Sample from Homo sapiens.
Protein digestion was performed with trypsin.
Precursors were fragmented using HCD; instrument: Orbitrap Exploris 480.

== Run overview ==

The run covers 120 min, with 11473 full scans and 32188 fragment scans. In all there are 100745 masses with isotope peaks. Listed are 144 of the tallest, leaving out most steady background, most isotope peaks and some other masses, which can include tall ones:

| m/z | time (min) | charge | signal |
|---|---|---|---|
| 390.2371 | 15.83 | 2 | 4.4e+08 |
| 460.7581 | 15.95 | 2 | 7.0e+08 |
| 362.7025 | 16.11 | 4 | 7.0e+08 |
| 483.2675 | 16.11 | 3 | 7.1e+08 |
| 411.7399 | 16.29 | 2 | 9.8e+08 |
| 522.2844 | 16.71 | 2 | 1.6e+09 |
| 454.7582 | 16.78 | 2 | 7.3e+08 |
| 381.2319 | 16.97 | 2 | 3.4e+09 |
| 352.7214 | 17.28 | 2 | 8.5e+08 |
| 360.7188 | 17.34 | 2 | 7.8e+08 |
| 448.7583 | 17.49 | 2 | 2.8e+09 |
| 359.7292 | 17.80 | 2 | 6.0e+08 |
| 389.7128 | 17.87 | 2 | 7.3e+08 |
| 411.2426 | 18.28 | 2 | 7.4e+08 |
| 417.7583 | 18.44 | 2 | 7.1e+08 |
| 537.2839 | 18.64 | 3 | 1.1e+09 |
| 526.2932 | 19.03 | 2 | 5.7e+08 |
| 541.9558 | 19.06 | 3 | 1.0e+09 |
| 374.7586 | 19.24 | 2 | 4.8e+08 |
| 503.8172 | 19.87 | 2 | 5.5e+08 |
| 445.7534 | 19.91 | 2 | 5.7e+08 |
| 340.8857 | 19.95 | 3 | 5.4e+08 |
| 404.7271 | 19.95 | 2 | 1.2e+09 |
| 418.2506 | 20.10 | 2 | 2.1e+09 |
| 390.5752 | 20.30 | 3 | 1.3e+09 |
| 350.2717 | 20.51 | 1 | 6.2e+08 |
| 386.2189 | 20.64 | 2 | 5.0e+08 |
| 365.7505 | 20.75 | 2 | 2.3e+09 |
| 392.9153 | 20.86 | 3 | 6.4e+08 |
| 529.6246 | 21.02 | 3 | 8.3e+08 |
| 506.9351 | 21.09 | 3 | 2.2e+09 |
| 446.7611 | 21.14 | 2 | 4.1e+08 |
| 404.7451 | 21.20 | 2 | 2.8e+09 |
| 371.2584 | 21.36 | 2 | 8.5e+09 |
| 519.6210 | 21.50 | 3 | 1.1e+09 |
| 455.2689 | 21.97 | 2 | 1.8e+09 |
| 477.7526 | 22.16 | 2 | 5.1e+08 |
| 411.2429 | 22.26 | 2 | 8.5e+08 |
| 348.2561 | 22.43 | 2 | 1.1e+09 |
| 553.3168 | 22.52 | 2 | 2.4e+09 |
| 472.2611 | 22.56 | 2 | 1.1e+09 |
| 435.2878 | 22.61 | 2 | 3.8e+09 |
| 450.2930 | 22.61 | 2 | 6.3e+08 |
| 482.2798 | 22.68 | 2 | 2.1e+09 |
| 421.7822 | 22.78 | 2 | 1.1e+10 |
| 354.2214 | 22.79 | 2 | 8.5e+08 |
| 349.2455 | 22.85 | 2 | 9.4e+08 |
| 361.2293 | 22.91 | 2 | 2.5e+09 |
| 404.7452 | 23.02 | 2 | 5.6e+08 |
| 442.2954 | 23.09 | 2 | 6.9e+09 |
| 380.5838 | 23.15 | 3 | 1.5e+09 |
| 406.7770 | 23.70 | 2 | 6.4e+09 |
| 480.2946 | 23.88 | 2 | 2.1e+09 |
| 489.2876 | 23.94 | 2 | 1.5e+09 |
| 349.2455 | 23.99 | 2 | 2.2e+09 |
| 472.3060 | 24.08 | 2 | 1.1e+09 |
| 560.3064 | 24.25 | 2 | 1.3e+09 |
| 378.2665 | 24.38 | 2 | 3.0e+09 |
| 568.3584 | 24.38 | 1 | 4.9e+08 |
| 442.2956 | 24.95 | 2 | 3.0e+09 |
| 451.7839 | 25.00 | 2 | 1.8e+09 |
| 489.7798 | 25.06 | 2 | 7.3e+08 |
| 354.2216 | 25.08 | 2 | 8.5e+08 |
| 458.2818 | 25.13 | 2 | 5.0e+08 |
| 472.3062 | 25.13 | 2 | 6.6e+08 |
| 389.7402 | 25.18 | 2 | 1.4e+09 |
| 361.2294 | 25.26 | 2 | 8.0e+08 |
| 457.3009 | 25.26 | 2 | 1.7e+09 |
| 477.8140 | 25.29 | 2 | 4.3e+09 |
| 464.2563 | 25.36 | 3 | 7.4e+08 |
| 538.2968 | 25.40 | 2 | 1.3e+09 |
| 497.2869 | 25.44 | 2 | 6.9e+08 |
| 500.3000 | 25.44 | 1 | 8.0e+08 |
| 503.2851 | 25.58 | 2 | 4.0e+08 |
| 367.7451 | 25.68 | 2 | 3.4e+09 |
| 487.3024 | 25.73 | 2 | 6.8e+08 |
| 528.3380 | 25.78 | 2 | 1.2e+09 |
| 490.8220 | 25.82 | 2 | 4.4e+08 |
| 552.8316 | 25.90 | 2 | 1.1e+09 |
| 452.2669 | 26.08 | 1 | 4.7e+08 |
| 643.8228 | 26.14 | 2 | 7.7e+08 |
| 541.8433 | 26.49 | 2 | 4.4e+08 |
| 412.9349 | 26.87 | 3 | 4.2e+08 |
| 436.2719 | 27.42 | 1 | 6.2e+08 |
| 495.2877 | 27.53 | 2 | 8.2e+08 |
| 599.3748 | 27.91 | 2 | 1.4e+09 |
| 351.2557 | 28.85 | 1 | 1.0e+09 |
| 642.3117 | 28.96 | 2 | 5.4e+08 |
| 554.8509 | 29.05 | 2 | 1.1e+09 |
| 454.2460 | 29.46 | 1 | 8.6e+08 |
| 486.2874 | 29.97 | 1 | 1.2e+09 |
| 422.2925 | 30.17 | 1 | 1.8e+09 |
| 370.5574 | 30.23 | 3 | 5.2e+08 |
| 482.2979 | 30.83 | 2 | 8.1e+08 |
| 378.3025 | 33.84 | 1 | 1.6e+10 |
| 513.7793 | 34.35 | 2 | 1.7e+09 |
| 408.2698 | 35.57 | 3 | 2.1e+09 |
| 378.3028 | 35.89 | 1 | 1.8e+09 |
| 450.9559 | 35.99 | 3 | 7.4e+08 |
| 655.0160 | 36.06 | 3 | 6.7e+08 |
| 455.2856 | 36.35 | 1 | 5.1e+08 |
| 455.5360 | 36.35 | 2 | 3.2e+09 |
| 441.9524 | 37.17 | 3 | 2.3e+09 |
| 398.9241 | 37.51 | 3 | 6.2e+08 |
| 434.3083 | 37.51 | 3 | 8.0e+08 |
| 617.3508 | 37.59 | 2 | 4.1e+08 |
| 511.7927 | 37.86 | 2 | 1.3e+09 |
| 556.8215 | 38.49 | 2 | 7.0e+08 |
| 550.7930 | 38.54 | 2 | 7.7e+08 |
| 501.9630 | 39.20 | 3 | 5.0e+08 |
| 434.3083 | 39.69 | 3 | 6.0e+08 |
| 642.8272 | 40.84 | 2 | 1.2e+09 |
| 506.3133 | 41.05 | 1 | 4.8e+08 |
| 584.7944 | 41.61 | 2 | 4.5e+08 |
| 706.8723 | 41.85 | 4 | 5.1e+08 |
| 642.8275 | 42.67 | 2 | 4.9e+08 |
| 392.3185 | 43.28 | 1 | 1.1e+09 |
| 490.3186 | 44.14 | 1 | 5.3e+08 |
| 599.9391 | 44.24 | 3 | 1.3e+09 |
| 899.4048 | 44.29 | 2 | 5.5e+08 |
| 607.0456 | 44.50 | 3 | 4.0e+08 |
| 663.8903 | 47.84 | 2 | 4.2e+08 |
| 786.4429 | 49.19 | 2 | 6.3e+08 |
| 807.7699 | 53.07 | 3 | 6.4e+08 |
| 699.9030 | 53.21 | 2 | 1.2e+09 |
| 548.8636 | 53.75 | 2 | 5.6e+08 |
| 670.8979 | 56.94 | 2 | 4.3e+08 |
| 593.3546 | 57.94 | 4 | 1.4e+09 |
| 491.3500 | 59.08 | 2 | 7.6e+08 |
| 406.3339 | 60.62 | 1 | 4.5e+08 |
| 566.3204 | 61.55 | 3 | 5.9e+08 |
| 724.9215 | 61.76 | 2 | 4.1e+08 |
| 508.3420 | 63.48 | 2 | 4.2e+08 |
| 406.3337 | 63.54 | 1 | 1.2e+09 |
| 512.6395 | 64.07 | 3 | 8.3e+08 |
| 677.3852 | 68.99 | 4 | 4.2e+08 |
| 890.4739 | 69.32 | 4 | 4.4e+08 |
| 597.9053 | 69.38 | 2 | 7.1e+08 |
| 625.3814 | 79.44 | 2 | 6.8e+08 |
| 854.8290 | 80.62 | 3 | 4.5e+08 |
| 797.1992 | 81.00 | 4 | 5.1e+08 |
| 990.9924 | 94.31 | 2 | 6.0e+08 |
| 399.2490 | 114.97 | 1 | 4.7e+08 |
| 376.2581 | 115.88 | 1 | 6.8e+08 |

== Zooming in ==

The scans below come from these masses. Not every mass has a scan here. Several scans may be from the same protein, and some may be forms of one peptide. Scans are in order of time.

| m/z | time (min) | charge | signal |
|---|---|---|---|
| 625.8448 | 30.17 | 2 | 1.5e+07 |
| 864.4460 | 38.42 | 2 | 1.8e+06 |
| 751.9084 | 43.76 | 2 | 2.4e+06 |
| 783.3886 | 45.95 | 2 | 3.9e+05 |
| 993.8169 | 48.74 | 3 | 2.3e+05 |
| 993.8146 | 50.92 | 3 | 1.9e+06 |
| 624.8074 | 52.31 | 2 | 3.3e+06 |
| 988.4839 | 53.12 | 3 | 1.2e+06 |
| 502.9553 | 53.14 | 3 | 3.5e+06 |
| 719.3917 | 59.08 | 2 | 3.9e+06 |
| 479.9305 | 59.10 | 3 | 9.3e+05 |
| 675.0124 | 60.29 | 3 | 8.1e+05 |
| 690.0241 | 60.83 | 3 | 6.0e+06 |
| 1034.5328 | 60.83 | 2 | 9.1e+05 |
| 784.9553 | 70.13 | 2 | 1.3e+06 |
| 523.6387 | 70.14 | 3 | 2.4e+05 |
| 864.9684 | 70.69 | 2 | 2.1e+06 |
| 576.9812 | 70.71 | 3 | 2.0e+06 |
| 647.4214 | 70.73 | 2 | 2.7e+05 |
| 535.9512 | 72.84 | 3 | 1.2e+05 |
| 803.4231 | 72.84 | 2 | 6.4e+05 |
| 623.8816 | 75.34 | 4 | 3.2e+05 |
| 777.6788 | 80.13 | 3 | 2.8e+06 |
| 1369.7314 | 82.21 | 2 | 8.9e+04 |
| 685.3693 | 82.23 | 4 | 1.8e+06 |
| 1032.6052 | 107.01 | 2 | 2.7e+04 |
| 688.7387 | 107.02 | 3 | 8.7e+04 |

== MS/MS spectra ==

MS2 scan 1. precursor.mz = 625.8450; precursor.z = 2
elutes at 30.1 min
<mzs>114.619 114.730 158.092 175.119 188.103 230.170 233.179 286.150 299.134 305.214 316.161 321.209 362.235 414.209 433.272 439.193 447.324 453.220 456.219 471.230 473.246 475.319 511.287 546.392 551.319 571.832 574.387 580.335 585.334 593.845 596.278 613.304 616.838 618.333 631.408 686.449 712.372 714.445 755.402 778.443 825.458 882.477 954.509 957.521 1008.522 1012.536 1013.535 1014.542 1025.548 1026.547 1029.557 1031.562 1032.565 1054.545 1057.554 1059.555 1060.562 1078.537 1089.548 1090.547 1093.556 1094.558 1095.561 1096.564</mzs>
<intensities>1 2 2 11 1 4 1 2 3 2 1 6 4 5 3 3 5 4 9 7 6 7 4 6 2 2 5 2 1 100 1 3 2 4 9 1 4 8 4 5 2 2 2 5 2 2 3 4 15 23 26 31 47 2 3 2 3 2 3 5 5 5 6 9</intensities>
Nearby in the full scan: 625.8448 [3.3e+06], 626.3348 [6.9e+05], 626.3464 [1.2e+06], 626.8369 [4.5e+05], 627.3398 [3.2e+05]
Assignments: {"y1": 175.12, "y4": 473.25, "b1": 362.24, "b2": 475.32, "b3": 574.39, "b4": 631.41, "b5": 778.44, "y1-17": 158.09, "y2-17": 286.15, "y4-17": 456.22, "y6-64": 613.30, "y7-64": 712.37, "y8-64": 825.46, "b5-64": 714.45, "a2": 447.32, "a3": 546.39, "prec-64^2": 593.85, "prec-18^2": 616.84, "tag ion": 305.21}
Interpretation: [+304.2071]-GIVGM[+15.9949]P[+15.9949]GQR
Est. probability: 0.75

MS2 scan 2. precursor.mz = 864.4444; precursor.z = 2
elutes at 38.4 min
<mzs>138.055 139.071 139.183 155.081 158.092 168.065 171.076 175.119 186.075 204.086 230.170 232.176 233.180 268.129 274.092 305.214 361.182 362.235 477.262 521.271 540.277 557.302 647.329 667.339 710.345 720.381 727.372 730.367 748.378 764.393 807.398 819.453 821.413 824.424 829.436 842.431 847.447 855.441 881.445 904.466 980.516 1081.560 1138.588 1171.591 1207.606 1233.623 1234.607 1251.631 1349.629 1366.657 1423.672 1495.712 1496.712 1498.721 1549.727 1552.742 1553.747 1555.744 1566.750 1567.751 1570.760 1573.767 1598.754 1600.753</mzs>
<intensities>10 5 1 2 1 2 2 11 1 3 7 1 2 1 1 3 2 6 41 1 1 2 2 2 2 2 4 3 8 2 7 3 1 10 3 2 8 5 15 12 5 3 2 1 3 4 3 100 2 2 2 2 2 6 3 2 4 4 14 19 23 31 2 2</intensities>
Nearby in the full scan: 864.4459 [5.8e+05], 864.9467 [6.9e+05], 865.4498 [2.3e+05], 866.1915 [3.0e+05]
Assignments: {"y1": 175.12, "y3": 361.18, "y5": 557.30, "y7": 727.37, "y8": 824.42, "y9": 881.45, "y10": 980.52, "y11": 1081.56, "y12": 1138.59, "y13": 1251.63, "y14": 1366.66, "b1": 362.24, "b2": 477.26, "b4": 647.33, "b5": 748.38, "b6": 847.45, "b7": 904.47, "b10": 1171.59, "y1-17": 158.09, "y5-17": 540.28, "y7-17": 710.35, "y8-17": 807.40, "y13-18": 1233.62, "y13-17": 1234.61, "y14-17": 1349.63, "b5-18": 730.37, "b6-18": 829.44, "a5": 720.38, "a6": 819.45, "prec-18^2": 855.44, "internal GP": 155.08, "internal P[+15.9949]G": 171.08, "internal GPP[+15.9949]": 268.13, "internal PP[+15.9949]GPVG": 521.27, "tag ion": 305.21}
Interpretation: [+304.2071]-GDP[+15.9949]GTVGPP[+15.9949]GPVGER
Est. probability: 0.75

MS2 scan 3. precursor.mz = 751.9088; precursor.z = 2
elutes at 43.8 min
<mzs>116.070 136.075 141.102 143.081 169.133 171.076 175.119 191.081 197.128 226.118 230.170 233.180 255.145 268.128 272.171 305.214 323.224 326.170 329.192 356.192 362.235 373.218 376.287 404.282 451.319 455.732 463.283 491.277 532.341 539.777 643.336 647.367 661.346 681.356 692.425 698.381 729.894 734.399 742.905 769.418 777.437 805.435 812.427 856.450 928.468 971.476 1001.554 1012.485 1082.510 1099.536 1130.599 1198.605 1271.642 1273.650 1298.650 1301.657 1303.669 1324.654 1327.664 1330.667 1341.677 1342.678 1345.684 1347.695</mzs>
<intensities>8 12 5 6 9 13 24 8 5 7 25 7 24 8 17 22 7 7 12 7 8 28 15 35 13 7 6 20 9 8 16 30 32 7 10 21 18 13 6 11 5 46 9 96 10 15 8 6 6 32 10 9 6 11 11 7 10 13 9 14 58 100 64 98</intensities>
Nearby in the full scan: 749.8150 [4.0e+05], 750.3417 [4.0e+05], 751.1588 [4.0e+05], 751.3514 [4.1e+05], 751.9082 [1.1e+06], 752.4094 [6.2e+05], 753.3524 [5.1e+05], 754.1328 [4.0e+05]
Assignments: {"y1": 175.12, "y2": 272.17, "y3": 373.22, "y6": 698.38, "y7": 769.42, "y8": 856.45, "y9": 971.48, "y10": 1099.54, "b1": 404.28, "b2": 532.34, "b3": 647.37, "b4": 734.40, "b5": 805.44, "b7": 1001.55, "b8": 1130.60, "y2-17": 255.15, "y3-17": 356.19, "y6-17": 681.36, "y10-17": 1082.51, "a1": 376.29, "a5": 777.44, "prec-18^2": 742.91, "internal PVE": 326.17, "tag ion": 305.21}
Interpretation: [+304.2071]-VQDSAPVETPR
Est. probability: 0.99

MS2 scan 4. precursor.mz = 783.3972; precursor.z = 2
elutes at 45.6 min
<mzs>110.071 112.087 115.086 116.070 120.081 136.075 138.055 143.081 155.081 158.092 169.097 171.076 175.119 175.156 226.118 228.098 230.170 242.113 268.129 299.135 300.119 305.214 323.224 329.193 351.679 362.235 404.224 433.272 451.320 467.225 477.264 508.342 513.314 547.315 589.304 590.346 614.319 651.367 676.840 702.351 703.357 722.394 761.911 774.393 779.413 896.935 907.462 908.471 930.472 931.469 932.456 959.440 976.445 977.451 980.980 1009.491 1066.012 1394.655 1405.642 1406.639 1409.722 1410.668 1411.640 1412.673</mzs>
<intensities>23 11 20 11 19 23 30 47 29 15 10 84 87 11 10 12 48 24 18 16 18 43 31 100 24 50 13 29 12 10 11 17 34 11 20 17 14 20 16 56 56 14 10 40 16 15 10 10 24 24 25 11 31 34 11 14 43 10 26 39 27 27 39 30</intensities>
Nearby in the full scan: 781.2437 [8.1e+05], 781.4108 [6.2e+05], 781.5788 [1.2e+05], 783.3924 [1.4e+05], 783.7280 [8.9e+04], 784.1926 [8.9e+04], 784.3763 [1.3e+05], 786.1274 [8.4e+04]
Assignments: none made
Interpretation: not identified

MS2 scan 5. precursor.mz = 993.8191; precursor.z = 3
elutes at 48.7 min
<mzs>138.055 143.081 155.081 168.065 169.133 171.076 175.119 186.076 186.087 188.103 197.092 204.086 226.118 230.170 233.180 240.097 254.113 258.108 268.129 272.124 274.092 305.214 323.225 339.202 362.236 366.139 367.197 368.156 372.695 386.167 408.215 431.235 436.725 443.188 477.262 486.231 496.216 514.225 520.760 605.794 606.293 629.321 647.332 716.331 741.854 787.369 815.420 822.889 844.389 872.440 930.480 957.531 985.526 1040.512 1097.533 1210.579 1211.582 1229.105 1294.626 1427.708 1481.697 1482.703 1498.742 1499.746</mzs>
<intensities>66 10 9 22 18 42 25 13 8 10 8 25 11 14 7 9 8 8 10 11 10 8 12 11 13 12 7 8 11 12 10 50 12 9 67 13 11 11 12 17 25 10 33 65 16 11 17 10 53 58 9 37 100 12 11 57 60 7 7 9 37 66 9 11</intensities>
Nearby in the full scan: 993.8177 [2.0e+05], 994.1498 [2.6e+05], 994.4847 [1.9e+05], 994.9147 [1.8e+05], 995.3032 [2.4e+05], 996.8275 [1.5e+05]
Assignments: {"y1": 175.12, "y4": 431.24, "y7": 716.33, "y8": 787.37, "y9": 844.39, "y11": 1040.51, "y11^2": 520.76, "y12": 1097.53, "y13": 1210.58, "y13^2": 605.79, "y16": 1481.70, "b1": 362.24, "b2": 477.26, "b4": 647.33, "b6": 815.42, "b7": 872.44, "b8": 985.53, "b13": 1427.71, "b14": 1498.74, "b4-18": 629.32, "a8": 957.53, "internal P[+15.9949]G-28": 143.08, "internal GP": 155.08, "internal P[+15.9949]G": 171.08, "internal QG": 186.09, "internal GPA": 226.12, "internal P[+15.9949]GS-18": 240.10, "internal P[+15.9949]GT-18": 254.11, "internal P[+15.9949]GS": 258.11, "internal P[+15.9949]GP": 268.13, "internal P[+15.9949]GT": 272.12, "internal PAGL": 339.20, "internal P[+15.9949]GPV": 367.20, "internal P[+15.9949]GSQ": 386.17, "internal P[+15.9949]GSQG": 443.19, "internal P[+15.9949]GSQGA": 514.23, "tag ion": 305.21, "y13^2 iso1": 606.29, "y13 iso1": 1211.58, "y16 iso1": 1482.70, "b14 iso1": 1499.75}
Interpretation: [+304.2071]-GDP[+15.9949]GPAGLP[+15.9949]GSQGAP[+15.9949]GTP[+15.9949]GPVGAP[+15.9949]GDAGQR
Est. probability: 0.75

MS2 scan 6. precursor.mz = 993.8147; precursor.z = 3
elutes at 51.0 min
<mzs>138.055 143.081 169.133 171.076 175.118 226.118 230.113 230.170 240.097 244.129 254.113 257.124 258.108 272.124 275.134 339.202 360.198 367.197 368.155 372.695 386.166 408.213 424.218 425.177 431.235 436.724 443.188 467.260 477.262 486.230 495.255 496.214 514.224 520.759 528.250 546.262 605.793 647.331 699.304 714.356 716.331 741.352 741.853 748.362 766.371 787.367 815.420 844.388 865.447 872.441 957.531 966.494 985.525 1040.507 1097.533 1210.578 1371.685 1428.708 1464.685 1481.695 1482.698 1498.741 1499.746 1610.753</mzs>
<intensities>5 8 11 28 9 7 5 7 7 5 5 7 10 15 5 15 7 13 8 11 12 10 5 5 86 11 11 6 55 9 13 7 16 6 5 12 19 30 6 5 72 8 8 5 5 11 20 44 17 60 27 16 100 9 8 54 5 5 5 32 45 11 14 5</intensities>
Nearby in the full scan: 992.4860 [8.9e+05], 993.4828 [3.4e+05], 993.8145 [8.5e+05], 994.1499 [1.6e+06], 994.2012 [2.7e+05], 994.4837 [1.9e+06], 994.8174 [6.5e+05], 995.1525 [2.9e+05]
Assignments: {"y1": 175.12, "y3": 360.20, "y4": 431.24, "y5": 546.26, "y7": 716.33, "y8": 787.37, "y9": 844.39, "y11": 1040.51, "y11^2": 520.76, "y12": 1097.53, "y13": 1210.58, "y13^2": 605.79, "y16": 1481.70, "y16^2": 741.35, "b2": 477.26, "b4": 647.33, "b6": 815.42, "b7": 872.44, "b8": 985.53, "b14": 1498.74, "y5-18": 528.25, "y7-17": 699.30, "a8": 957.53, "internal P[+15.9949]G-28": 143.08, "internal P[+15.9949]G": 171.08, "internal GPA": 226.12, "internal P[+15.9949]GS-18": 240.10, "internal P[+15.9949]GT-18": 254.11, "internal QGA": 257.12, "internal P[+15.9949]GS": 258.11, "internal P[+15.9949]GT": 272.12, "internal PAGL": 339.20, "internal P[+15.9949]GPV": 367.20, "internal P[+15.9949]GSQ": 386.17, "internal P[+15.9949]GPVG": 424.22, "internal P[+15.9949]GSQG": 443.19, "internal P[+15.9949]GPVGA": 495.26, "internal P[+15.9949]GSQGA": 514.22, "y16^2 iso1": 741.85, "y16 iso1": 1482.70, "b14 iso1": 1499.75}
Interpretation: [+304.2071]-GDP[+15.9949]GPAGLP[+15.9949]GSQGAP[+15.9949]GTP[+15.9949]GPVGAP[+15.9949]GDAGQR
Est. probability: 0.75

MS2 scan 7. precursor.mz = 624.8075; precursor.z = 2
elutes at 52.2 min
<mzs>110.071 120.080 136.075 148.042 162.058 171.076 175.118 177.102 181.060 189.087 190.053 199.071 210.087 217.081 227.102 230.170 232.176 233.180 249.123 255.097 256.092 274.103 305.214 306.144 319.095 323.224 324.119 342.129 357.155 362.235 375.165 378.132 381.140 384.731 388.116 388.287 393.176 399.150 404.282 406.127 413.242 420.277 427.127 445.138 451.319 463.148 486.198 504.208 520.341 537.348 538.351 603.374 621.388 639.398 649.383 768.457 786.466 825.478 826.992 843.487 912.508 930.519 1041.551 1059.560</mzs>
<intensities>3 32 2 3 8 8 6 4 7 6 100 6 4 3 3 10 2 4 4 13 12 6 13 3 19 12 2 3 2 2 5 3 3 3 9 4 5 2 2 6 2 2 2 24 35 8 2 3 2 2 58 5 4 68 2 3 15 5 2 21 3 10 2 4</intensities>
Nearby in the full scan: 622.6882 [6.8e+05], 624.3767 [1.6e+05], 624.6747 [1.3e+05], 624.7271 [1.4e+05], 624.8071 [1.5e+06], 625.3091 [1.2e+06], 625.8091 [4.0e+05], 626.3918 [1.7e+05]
Assignments: {"y1": 451.32, "y2": 538.35, "y3": 639.40, "y4": 786.47, "y5": 843.49, "y6": 930.52, "y7": 1059.56, "b1": 190.05, "b2": 319.10, "b3": 406.13, "b4": 463.15, "y2-18": 520.34, "y3-18": 621.39, "y4-18": 768.46, "y4-18^2": 384.73, "y5-18": 825.48, "y5-18^2": 413.24, "y6-18": 912.51, "y7-18": 1041.55, "b2-64": 255.10, "b3-64": 342.13, "b3-18": 388.12, "b4-64": 399.15, "b4-18": 445.14, "a1": 162.06, "a3": 378.13, "internal TS-18": 171.08, "internal TS": 189.09, "internal ES-18": 199.07, "internal ES": 217.08, "internal FT": 249.12, "internal ESG-18": 256.09, "internal ESG": 274.10, "internal GFT": 306.14, "internal SGFT": 393.18, "imm(F)": 120.08, "tag ion": 305.21}
Interpretation: [+42.0106]-M[+15.9949]ESGFTSK[+304.2071]
Est. probability: 0.99

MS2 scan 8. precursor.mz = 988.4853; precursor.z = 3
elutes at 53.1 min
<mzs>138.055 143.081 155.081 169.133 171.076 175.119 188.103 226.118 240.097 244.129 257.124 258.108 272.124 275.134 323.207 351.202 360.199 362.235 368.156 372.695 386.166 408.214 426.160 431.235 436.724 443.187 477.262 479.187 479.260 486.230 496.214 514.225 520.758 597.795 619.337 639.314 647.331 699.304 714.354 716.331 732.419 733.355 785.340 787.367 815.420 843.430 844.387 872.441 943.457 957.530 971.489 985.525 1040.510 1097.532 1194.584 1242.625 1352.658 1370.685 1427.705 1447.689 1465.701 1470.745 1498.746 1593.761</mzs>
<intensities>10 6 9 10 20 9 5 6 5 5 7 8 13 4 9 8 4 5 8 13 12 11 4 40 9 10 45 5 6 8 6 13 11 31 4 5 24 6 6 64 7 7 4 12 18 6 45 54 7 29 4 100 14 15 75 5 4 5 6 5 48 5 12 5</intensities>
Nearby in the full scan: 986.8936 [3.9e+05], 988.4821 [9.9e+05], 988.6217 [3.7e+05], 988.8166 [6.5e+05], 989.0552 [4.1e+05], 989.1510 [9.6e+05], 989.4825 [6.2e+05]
Assignments: {"y1": 175.12, "y3": 360.20, "y4": 431.24, "y7": 716.33, "y8": 787.37, "y9": 844.39, "y10": 943.46, "y11": 1040.51, "y11^2": 520.76, "y12": 1097.53, "y13": 1194.58, "y13^2": 597.80, "y15": 1352.66, "y16": 1465.70, "y16^2": 733.36, "y18": 1593.76, "b1": 362.24, "b2": 477.26, "b4": 647.33, "b6": 815.42, "b7": 872.44, "b8": 985.53, "b11": 1242.63, "b12": 1370.69, "b13": 1427.71, "b14": 1498.75, "y7-17": 699.30, "y14-18^2": 639.31, "y16-18": 1447.69, "a4": 619.34, "a8": 957.53, "a14": 1470.75, "internal P[+15.9949]G-28": 143.08, "internal GP": 155.08, "internal P[+15.9949]G": 171.08, "internal GPA": 226.12, "internal P[+15.9949]GS-18": 240.10, "internal QGA": 257.12, "internal P[+15.9949]GS": 258.11, "internal P[+15.9949]GT": 272.12, "internal PGPV": 351.20, "internal P[+15.9949]GSQ": 386.17, "internal P[+15.9949]GSQG": 443.19, "internal PGPVGA": 479.26, "internal P[+15.9949]GSQGA": 514.23}
Interpretation: [+304.2071]-GDP[+15.9949]GPAGLP[+15.9949]GSQGAP[+15.9949]GTPGPVGAP[+15.9949]GDAGQR
Est. probability: 0.75

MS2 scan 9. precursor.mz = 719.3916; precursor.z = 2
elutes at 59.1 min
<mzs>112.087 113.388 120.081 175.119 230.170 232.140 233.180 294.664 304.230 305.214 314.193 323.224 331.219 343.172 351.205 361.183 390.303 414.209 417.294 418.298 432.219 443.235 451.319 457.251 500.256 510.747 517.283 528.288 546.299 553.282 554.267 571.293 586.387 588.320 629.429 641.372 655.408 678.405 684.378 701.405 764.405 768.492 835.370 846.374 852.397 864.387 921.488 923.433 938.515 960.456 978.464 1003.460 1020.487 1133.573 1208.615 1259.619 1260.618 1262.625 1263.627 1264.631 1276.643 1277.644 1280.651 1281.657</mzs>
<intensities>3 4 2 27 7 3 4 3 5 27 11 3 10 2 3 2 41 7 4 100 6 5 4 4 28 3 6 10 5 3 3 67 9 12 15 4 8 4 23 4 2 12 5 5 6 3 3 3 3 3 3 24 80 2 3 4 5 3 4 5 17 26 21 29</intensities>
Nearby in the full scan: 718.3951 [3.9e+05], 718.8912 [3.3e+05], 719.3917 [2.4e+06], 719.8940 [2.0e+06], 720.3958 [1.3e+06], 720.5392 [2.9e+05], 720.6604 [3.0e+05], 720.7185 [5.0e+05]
Assignments: {"y1": 175.12, "y2": 331.22, "y4": 517.28, "y5": 588.32, "y5^2": 294.66, "y6": 701.41, "y6^2": 351.21, "y7": 852.40, "y8": 923.43, "y9": 1020.49, "y9^2": 510.75, "b1": 418.30, "b3": 586.39, "y2-17": 314.19, "y3-17": 443.24, "y4-17": 500.26, "y5-17": 571.29, "y6-17": 684.38, "y7-17": 835.37, "y9-17": 1003.46, "a1": 390.30, "internal GER": 343.17, "internal AGER": 414.21, "imm(R-17)": 112.09, "tag ion": 305.21}
Interpretation: [+304.2071]-IPAC[+47.9847]IAGERR
Est. probability: 0.90

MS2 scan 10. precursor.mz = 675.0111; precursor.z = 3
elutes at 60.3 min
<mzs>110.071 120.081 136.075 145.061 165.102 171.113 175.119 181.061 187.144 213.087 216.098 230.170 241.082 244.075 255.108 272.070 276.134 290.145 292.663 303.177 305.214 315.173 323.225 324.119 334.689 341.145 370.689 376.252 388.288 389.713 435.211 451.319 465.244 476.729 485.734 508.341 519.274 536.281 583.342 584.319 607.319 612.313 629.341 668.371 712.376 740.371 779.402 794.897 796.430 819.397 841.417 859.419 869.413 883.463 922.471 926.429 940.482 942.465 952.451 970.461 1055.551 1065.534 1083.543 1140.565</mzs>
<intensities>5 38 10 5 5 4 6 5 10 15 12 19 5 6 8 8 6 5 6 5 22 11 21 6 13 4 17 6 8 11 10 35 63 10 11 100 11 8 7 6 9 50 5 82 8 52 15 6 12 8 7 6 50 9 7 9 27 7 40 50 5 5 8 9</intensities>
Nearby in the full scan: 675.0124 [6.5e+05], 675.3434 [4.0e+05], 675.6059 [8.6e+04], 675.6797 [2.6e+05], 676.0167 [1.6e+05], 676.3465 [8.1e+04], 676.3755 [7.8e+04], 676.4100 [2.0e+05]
Assignments: {"y1": 451.32, "y2": 508.34, "y3": 668.37, "y3^2": 334.69, "y4": 796.43, "y5": 883.46, "y6": 940.48, "b1": 465.24, "b2": 612.31, "b3": 740.37, "b4": 869.41, "b5": 970.46, "b6": 1083.54, "b7": 1140.57, "y4-17": 779.40, "y6-18": 922.47, "b5-18": 952.45, "b6-18": 1065.53, "a2": 584.32, "a3": 712.38, "a4": 841.42, "a5": 942.47, "a6": 1055.55, "internal GS": 145.06, "internal IG": 171.11, "internal SQ": 216.10, "internal FQ": 276.13, "imm(F)": 120.08, "tag ion": 305.21}
Interpretation: [+304.2071]-C[+57.0215]FQETIGSQC[+57.0215]GK[+304.2071]
Est. probability: 0.99

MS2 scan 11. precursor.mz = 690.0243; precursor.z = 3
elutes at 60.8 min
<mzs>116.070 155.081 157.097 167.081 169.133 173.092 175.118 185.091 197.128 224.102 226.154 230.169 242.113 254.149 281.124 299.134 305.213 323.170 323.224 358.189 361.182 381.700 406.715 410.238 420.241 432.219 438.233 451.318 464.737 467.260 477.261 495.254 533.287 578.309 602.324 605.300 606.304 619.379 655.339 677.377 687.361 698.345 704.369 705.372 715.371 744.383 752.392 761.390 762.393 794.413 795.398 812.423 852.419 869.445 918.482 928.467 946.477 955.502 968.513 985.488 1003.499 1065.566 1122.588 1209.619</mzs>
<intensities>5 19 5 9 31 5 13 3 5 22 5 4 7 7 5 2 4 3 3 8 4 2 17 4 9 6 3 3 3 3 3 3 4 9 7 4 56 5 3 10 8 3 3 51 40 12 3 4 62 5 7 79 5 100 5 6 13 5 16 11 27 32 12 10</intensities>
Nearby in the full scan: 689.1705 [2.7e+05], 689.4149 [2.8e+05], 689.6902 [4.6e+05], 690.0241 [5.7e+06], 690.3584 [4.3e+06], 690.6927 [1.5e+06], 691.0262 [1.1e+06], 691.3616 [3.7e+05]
Assignments: {"y1": 175.12, "y3": 361.18, "y4": 432.22, "y6": 602.32, "y7": 715.37, "y7^2": 358.19, "y8": 812.42, "y8^2": 406.72, "y9": 869.45, "y10": 968.51, "y11": 1065.57, "y11^2": 533.29, "y12": 1122.59, "y13": 1209.62, "b1": 420.24, "b2": 477.26, "b3": 606.30, "b4": 705.37, "b5": 762.39, "b7": 946.48, "b8": 1003.50, "y7-17": 698.35, "y8-18": 794.41, "y8-17": 795.40, "y9-17": 852.42, "b4-18": 687.36, "b5-18": 744.38, "b7-18": 928.47, "b8-18": 985.49, "a3": 578.31, "a4": 677.38, "a7": 918.48, "internal GP": 155.08, "internal VG": 157.10, "internal PS-18": 167.08, "internal PV-28": 169.13, "internal PS": 185.09, "internal PV": 197.13, "internal GPS-18": 224.10, "internal GPS": 242.11, "internal VGP": 254.15, "internal GPSG": 299.13, "internal PSGPV": 438.23, "internal PSGPVG": 495.25, "tag ion": 305.21}
Interpretation: [+304.2071]-DGEVGPSGPVGPP[+15.9949]GLAGER
Est. probability: 0.90

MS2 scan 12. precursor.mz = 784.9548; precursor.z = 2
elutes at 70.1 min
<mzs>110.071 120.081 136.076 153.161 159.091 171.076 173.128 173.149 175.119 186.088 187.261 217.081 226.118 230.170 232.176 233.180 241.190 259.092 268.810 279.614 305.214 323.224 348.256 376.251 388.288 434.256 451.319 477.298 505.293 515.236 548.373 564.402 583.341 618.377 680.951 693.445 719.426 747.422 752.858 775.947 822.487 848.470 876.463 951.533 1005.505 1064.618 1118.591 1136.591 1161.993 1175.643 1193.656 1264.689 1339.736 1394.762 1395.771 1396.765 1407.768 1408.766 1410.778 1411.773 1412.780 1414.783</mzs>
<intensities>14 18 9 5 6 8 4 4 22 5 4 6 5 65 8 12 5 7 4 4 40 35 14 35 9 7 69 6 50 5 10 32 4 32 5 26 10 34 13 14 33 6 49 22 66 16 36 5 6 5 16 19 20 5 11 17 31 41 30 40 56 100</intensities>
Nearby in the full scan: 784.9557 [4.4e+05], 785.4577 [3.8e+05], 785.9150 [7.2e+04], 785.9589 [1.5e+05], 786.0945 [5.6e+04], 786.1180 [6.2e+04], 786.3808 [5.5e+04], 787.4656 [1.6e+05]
Assignments: {"y1": 451.32, "y2": 564.40, "y3": 693.45, "y4": 822.49, "y5": 951.53, "y6": 1064.62, "y7": 1193.66, "b1": 376.25, "b2": 505.29, "b3": 618.38, "b4": 747.42, "b5": 876.46, "b6": 1005.51, "b7": 1118.59, "y7-18": 1175.64, "a1": 348.26, "a2": 477.30, "a4": 719.43, "a5": 848.47, "prec-18^2": 775.95, "internal EE": 259.09, "tag ion": 305.21}
Interpretation: [+304.2071]-AELEEELK[+304.2071]
Est. probability: 0.99

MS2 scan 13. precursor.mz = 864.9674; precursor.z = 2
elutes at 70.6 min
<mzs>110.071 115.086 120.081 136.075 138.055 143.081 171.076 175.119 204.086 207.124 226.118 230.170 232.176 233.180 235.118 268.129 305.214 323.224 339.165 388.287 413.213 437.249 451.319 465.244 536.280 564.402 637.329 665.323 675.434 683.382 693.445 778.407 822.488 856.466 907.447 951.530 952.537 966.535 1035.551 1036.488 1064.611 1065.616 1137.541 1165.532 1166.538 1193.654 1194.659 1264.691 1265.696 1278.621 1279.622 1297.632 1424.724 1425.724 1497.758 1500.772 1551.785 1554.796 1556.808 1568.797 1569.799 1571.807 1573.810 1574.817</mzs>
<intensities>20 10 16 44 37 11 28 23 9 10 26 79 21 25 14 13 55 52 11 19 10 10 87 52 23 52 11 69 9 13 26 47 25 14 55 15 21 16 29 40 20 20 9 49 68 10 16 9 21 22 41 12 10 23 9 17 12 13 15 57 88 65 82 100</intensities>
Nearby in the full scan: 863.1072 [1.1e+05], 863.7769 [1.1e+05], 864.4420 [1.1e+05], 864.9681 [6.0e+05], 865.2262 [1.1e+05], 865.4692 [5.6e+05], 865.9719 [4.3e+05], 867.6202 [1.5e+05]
Against scan 12, the neutral mass is about 160.03 Da heavier. The peaks in common include scan 12's y1, y2, y3, y4, y5, y6 and y7. Moved by the same mass: that scan's b1 to 536.28 (b2 here), b2 to 665.32 (b3 here), b3 to 778.41 (b4 here), b4 to 907.45 (b5 here), b5 to 1036.49 (b6 here).
Assignments: {"y1": 451.32, "y2": 564.40, "y3": 693.45, "y4": 822.49, "y5": 951.53, "y6": 1064.61, "y7": 1193.65, "y8": 1264.69, "b1": 465.24, "b2": 536.28, "b3": 665.32, "b4": 778.41, "b5": 907.45, "b6": 1036.49, "b7": 1165.53, "b8": 1278.62, "y3-18": 675.43, "a1": 437.25, "a3": 637.33, "a7": 1137.54, "tag ion": 305.21, "y6 iso1": 1065.62, "b7 iso1": 1166.54}
Interpretation: [+304.2071]-C[+57.0215]AELEEELK[+304.2071]
Est. probability: 0.99

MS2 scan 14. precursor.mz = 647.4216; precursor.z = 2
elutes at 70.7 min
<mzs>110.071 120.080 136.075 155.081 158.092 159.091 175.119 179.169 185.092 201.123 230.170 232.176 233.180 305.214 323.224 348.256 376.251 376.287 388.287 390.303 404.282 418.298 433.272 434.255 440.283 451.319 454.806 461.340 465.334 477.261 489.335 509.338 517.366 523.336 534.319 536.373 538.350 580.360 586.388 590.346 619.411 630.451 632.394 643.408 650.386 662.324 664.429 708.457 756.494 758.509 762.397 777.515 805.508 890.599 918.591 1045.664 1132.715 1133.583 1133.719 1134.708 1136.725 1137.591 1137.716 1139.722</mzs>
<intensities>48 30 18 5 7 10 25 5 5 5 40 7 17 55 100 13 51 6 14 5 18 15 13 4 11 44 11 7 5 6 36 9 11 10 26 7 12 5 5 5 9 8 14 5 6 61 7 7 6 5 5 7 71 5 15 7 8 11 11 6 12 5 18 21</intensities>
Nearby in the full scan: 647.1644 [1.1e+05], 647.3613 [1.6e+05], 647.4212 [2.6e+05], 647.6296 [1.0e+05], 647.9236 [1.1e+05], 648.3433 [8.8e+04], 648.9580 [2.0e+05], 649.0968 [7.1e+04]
Assignments: {"y1": 451.32, "y2": 538.35, "y4": 708.46, "y5": 805.51, "y6": 918.59, "b1": 376.25, "b2": 489.34, "b3": 586.39, "b4": 643.41, "b5": 756.49, "a1": 348.26, "a2": 461.34, "tag ion": 305.21}
Interpretation: [+304.2071]-ALPGLSK[+304.2071]
Est. probability: 0.99

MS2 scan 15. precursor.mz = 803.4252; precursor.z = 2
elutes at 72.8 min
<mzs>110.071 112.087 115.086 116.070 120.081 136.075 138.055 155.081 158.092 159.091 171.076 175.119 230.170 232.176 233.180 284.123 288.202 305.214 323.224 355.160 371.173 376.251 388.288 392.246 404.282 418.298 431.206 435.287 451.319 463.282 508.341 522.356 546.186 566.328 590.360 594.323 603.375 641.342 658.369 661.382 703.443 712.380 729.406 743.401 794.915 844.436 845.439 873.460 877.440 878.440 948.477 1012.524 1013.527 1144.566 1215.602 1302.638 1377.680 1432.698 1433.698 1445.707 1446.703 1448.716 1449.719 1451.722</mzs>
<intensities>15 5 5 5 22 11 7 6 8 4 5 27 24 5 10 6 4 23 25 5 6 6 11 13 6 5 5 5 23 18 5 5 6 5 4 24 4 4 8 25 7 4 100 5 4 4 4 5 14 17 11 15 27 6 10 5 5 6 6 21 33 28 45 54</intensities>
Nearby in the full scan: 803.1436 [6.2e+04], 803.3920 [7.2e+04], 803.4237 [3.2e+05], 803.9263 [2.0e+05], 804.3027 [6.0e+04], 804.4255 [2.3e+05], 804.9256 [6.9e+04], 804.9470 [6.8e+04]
Assignments: {"y1": 175.12, "y2": 288.20, "y5": 658.37, "y6": 729.41, "y7": 844.44, "y9": 1012.52, "b1": 392.25, "b2": 463.28, "b3": 594.32, "b6": 877.44, "b7": 948.48, "y1-17": 158.09, "y3-17": 431.21, "y5-17": 641.34, "y6-17": 712.38, "a2": 435.29, "a3": 566.33, "prec-17^2": 794.92, "internal PAD": 284.12, "internal PADA": 355.16, "internal PLC[+57.0215]": 371.17, "imm(R-17)": 112.09, "tag ion": 305.21, "y7 iso1": 845.44}
Interpretation: [+304.2071]-SAMPADAPLC[+57.0215]LR
Est. probability: 0.99

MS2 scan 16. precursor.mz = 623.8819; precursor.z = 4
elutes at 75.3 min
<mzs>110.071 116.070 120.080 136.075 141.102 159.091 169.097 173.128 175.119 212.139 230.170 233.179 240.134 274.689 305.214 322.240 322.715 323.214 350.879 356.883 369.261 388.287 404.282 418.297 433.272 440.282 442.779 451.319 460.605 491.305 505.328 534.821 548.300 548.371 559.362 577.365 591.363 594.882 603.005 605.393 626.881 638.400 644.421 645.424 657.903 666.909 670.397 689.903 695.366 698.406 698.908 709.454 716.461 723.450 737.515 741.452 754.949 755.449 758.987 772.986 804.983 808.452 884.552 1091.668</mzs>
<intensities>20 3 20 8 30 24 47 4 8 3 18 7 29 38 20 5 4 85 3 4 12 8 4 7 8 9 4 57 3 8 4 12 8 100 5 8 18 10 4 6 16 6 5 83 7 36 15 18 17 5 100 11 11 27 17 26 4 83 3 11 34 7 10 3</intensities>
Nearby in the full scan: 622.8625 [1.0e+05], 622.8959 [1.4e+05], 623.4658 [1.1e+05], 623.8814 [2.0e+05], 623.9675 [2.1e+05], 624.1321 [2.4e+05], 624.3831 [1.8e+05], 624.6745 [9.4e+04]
Assignments: {"y1": 451.32, "y2": 548.37, "y2^2": 274.69, "y3": 645.42, "y3^2": 323.21, "y4": 716.46, "y6": 884.55, "y6^2": 442.78, "y9^2": 577.37, "b1": 737.52, "b1^2": 369.26, "b3^2": 491.31, "b4^2": 534.82, "b5^2": 591.36, "b6^2": 626.88, "b7^2": 670.40, "b8^2": 698.91, "b9^2": 755.45, "b10^2": 804.98, "b8-18^2": 689.90, "internal PA-28": 141.10, "internal PA": 169.10, "internal PAA": 240.13, "tag ion": 305.21}
Interpretation: [+304.2071]-K[+304.2071]PM[+15.9949]SLASGLVPAAPPK[+304.2071]
Est. probability: 0.99

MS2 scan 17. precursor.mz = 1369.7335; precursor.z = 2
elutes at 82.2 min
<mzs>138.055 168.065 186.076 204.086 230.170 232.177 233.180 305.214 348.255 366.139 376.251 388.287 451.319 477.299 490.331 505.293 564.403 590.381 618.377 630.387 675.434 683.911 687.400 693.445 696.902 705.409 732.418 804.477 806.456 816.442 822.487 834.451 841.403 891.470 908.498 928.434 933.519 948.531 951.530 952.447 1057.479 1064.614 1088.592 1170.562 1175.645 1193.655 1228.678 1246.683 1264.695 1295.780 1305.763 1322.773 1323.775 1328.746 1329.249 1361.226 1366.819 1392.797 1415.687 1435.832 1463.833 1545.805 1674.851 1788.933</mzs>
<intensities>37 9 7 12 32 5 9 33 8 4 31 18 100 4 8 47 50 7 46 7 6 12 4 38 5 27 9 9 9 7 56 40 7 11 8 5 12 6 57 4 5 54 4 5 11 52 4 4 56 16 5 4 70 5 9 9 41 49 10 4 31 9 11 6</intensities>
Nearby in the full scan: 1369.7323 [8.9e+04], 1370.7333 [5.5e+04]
Compared with scan 13, the neutral mass is about 1009.53 Da heavier. Shared peaks include that scan's y1, y2, y3, y4, y5, y6, y7 and y8. Moved by the same mass: that scan's b2 to 1545.81 (b9 here), b3 to 1674.85 (b10 here).
Assignments: {"y1": 451.32, "y2": 564.40, "y3": 693.45, "y4": 822.49, "y5": 951.53, "y6": 1064.61, "y7": 1193.66, "y8": 1264.70, "y9": 1415.69, "b1": 376.25, "b2": 505.29, "b3": 618.38, "b4": 705.41, "b5": 834.45, "b6": 891.47, "b7": 1323.78, "b9": 1545.81, "b10": 1674.85, "y3-18": 675.43, "y4-18": 804.48, "y5-18": 933.52, "y7-18": 1175.65, "y8-18": 1246.68, "b4-18": 687.40, "b5-18": 816.44, "b7-18": 1305.76, "a1": 348.26, "a2": 477.30, "a3": 590.38, "a5": 806.46, "a7": 1295.78, "prec-17^2": 1361.23, "internal GK[+304.2071]": 490.33, "tag ion": 305.21}
Interpretation: [+304.2071]-AELSEGK[+304.2071]C[+47.9847]AELEEELK[+304.2071]
Est. probability: 0.90

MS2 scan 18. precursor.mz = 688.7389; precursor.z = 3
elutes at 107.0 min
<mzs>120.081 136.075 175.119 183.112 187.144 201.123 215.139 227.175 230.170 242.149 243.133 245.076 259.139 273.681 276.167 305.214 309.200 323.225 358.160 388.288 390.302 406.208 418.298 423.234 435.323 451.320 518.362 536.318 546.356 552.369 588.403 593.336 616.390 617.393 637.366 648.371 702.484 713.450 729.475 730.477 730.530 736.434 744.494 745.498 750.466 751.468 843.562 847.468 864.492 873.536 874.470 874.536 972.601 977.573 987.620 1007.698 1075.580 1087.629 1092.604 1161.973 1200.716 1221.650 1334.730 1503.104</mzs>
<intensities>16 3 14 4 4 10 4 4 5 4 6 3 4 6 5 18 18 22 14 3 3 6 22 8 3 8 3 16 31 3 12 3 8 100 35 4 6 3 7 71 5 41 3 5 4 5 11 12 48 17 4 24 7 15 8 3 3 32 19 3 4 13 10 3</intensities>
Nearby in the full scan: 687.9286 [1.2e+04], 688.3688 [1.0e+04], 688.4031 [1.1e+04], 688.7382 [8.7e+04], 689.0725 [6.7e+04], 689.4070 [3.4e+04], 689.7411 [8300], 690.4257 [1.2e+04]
Assignments: {"y1": 175.12, "y2": 276.17, "y3": 423.23, "y4": 536.32, "y5": 637.37, "y6": 736.43, "y7": 864.49, "y8": 977.57, "y9": 1092.60, "y10": 1221.65, "y11": 1334.73, "b1": 418.30, "b2": 546.36, "b3": 617.39, "b4": 730.48, "b5": 843.56, "b6": 972.60, "b7": 1087.63, "b8": 1200.72, "y2-17": 259.14, "y3-17": 406.21, "y7-17": 847.47, "y9-17": 1075.58, "b4-17": 713.45, "a1": 390.30, "a2": 518.36, "a4": 702.48, "internal VT-18": 183.11, "internal TL-28": 187.14, "internal VT": 201.12, "internal TL": 215.14, "internal IL": 227.18, "internal IQ": 242.15, "internal LE": 243.13, "internal ED": 245.08, "internal LED": 358.16, "imm(F)": 120.08, "tag ion": 305.21}
Interpretation: [+304.2071]-LQAILEDIQVTLFTR
Est. probability: 0.99

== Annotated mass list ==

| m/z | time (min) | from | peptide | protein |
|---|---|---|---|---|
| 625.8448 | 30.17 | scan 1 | [+304.2071]-GIVGM[+15.9949]P[+15.9949]GQR (uncertain) | COL5A2, if the peptide is right |
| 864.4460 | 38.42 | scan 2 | [+304.2071]-GDP[+15.9949]GTVGPP[+15.9949]GPVGER (uncertain) | COL5A2, if the peptide is right |
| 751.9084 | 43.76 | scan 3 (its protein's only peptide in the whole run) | [+304.2071]-VQDSAPVETPR | HMOX1 (rests on one peptide) |
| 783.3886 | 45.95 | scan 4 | not assigned | - |
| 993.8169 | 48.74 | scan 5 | [+304.2071]-GDP[+15.9949]GPAGLP[+15.9949]GSQGAP[+15.9949]GTP[+15.9949]GPVGAP[+15.9949]GDAGQR (uncertain) | COL5A2, if the peptide is right |
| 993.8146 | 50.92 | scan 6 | [+304.2071]-GDP[+15.9949]GPAGLP[+15.9949]GSQGAP[+15.9949]GTP[+15.9949]GPVGAP[+15.9949]GDAGQR (uncertain) | COL5A2, if the peptide is right |
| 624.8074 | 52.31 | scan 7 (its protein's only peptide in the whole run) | [+42.0106]-M[+15.9949]ESGFTSK[+304.2071] | NNMT (rests on one peptide) |
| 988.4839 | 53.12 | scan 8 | [+304.2071]-GDP[+15.9949]GPAGLP[+15.9949]GSQGAP[+15.9949]GTPGPVGAP[+15.9949]GDAGQR (uncertain) | COL5A2, if the peptide is right |
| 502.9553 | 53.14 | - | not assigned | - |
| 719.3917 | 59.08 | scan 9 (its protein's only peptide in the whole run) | [+304.2071]-IPAC[+47.9847]IAGERR | DEFA1 (or a close relative) (rests on one peptide) |
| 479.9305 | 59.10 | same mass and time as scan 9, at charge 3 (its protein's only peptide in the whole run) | [+304.2071]-IPAC[+47.9847]IAGERR | DEFA1 (or a close relative) (rests on one peptide) |
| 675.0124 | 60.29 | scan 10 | [+304.2071]-C[+57.0215]FQETIGSQC[+57.0215]GK[+304.2071] | LTBP1 |
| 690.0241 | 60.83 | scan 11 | [+304.2071]-DGEVGPSGPVGPP[+15.9949]GLAGER | COL5A2 |
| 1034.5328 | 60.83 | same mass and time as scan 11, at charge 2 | [+304.2071]-DGEVGPSGPVGPP[+15.9949]GLAGER | COL5A2 |
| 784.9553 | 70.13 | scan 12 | [+304.2071]-AELEEELK[+304.2071] | TPM1 (or a close relative) |
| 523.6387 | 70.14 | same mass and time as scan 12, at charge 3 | [+304.2071]-AELEEELK[+304.2071] | TPM1 (or a close relative) |
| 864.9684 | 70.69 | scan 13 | [+304.2071]-C[+57.0215]AELEEELK[+304.2071] | TPM1 |
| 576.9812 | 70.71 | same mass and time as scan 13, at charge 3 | [+304.2071]-C[+57.0215]AELEEELK[+304.2071] | TPM1 |
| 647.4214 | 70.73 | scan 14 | [+304.2071]-ALPGLSK[+304.2071] | LTBP1 |
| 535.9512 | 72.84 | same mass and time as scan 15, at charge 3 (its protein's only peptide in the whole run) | [+304.2071]-SAMPADAPLC[+57.0215]LR | FMOD (rests on one peptide) |
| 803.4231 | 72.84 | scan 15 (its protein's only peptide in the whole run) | [+304.2071]-SAMPADAPLC[+57.0215]LR | FMOD (rests on one peptide) |
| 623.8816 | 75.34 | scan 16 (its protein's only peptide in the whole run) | [+304.2071]-K[+304.2071]PM[+15.9949]SLASGLVPAAPPK[+304.2071] | MAP4 (rests on one peptide) |
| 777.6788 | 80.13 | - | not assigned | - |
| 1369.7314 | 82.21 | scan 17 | [+304.2071]-AELSEGK[+304.2071]C[+47.9847]AELEEELK[+304.2071] | TPM1 |
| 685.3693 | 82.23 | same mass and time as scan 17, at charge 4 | [+304.2071]-AELSEGK[+304.2071]C[+47.9847]AELEEELK[+304.2071] | TPM1 |
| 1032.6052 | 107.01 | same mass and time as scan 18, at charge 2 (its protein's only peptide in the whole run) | [+304.2071]-LQAILEDIQVTLFTR | EPRS1 (rests on one peptide) |
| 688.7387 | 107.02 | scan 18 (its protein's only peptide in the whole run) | [+304.2071]-LQAILEDIQVTLFTR | EPRS1 (rests on one peptide) |

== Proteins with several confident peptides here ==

- Scans 10 and 14: 2 peptides of Latent-transforming growth factor beta-binding protein 1 (LTBP1, Q14766). These scans cover residues 559-577 of its 1721 residues.
- Scans 12, 13 and 17: 3 peptides of Tropomyosin alpha-1 chain (TPM1, P09493). These scans cover residues 183-198 of its 284 residues. 1 of the peptides could also come from a close relative.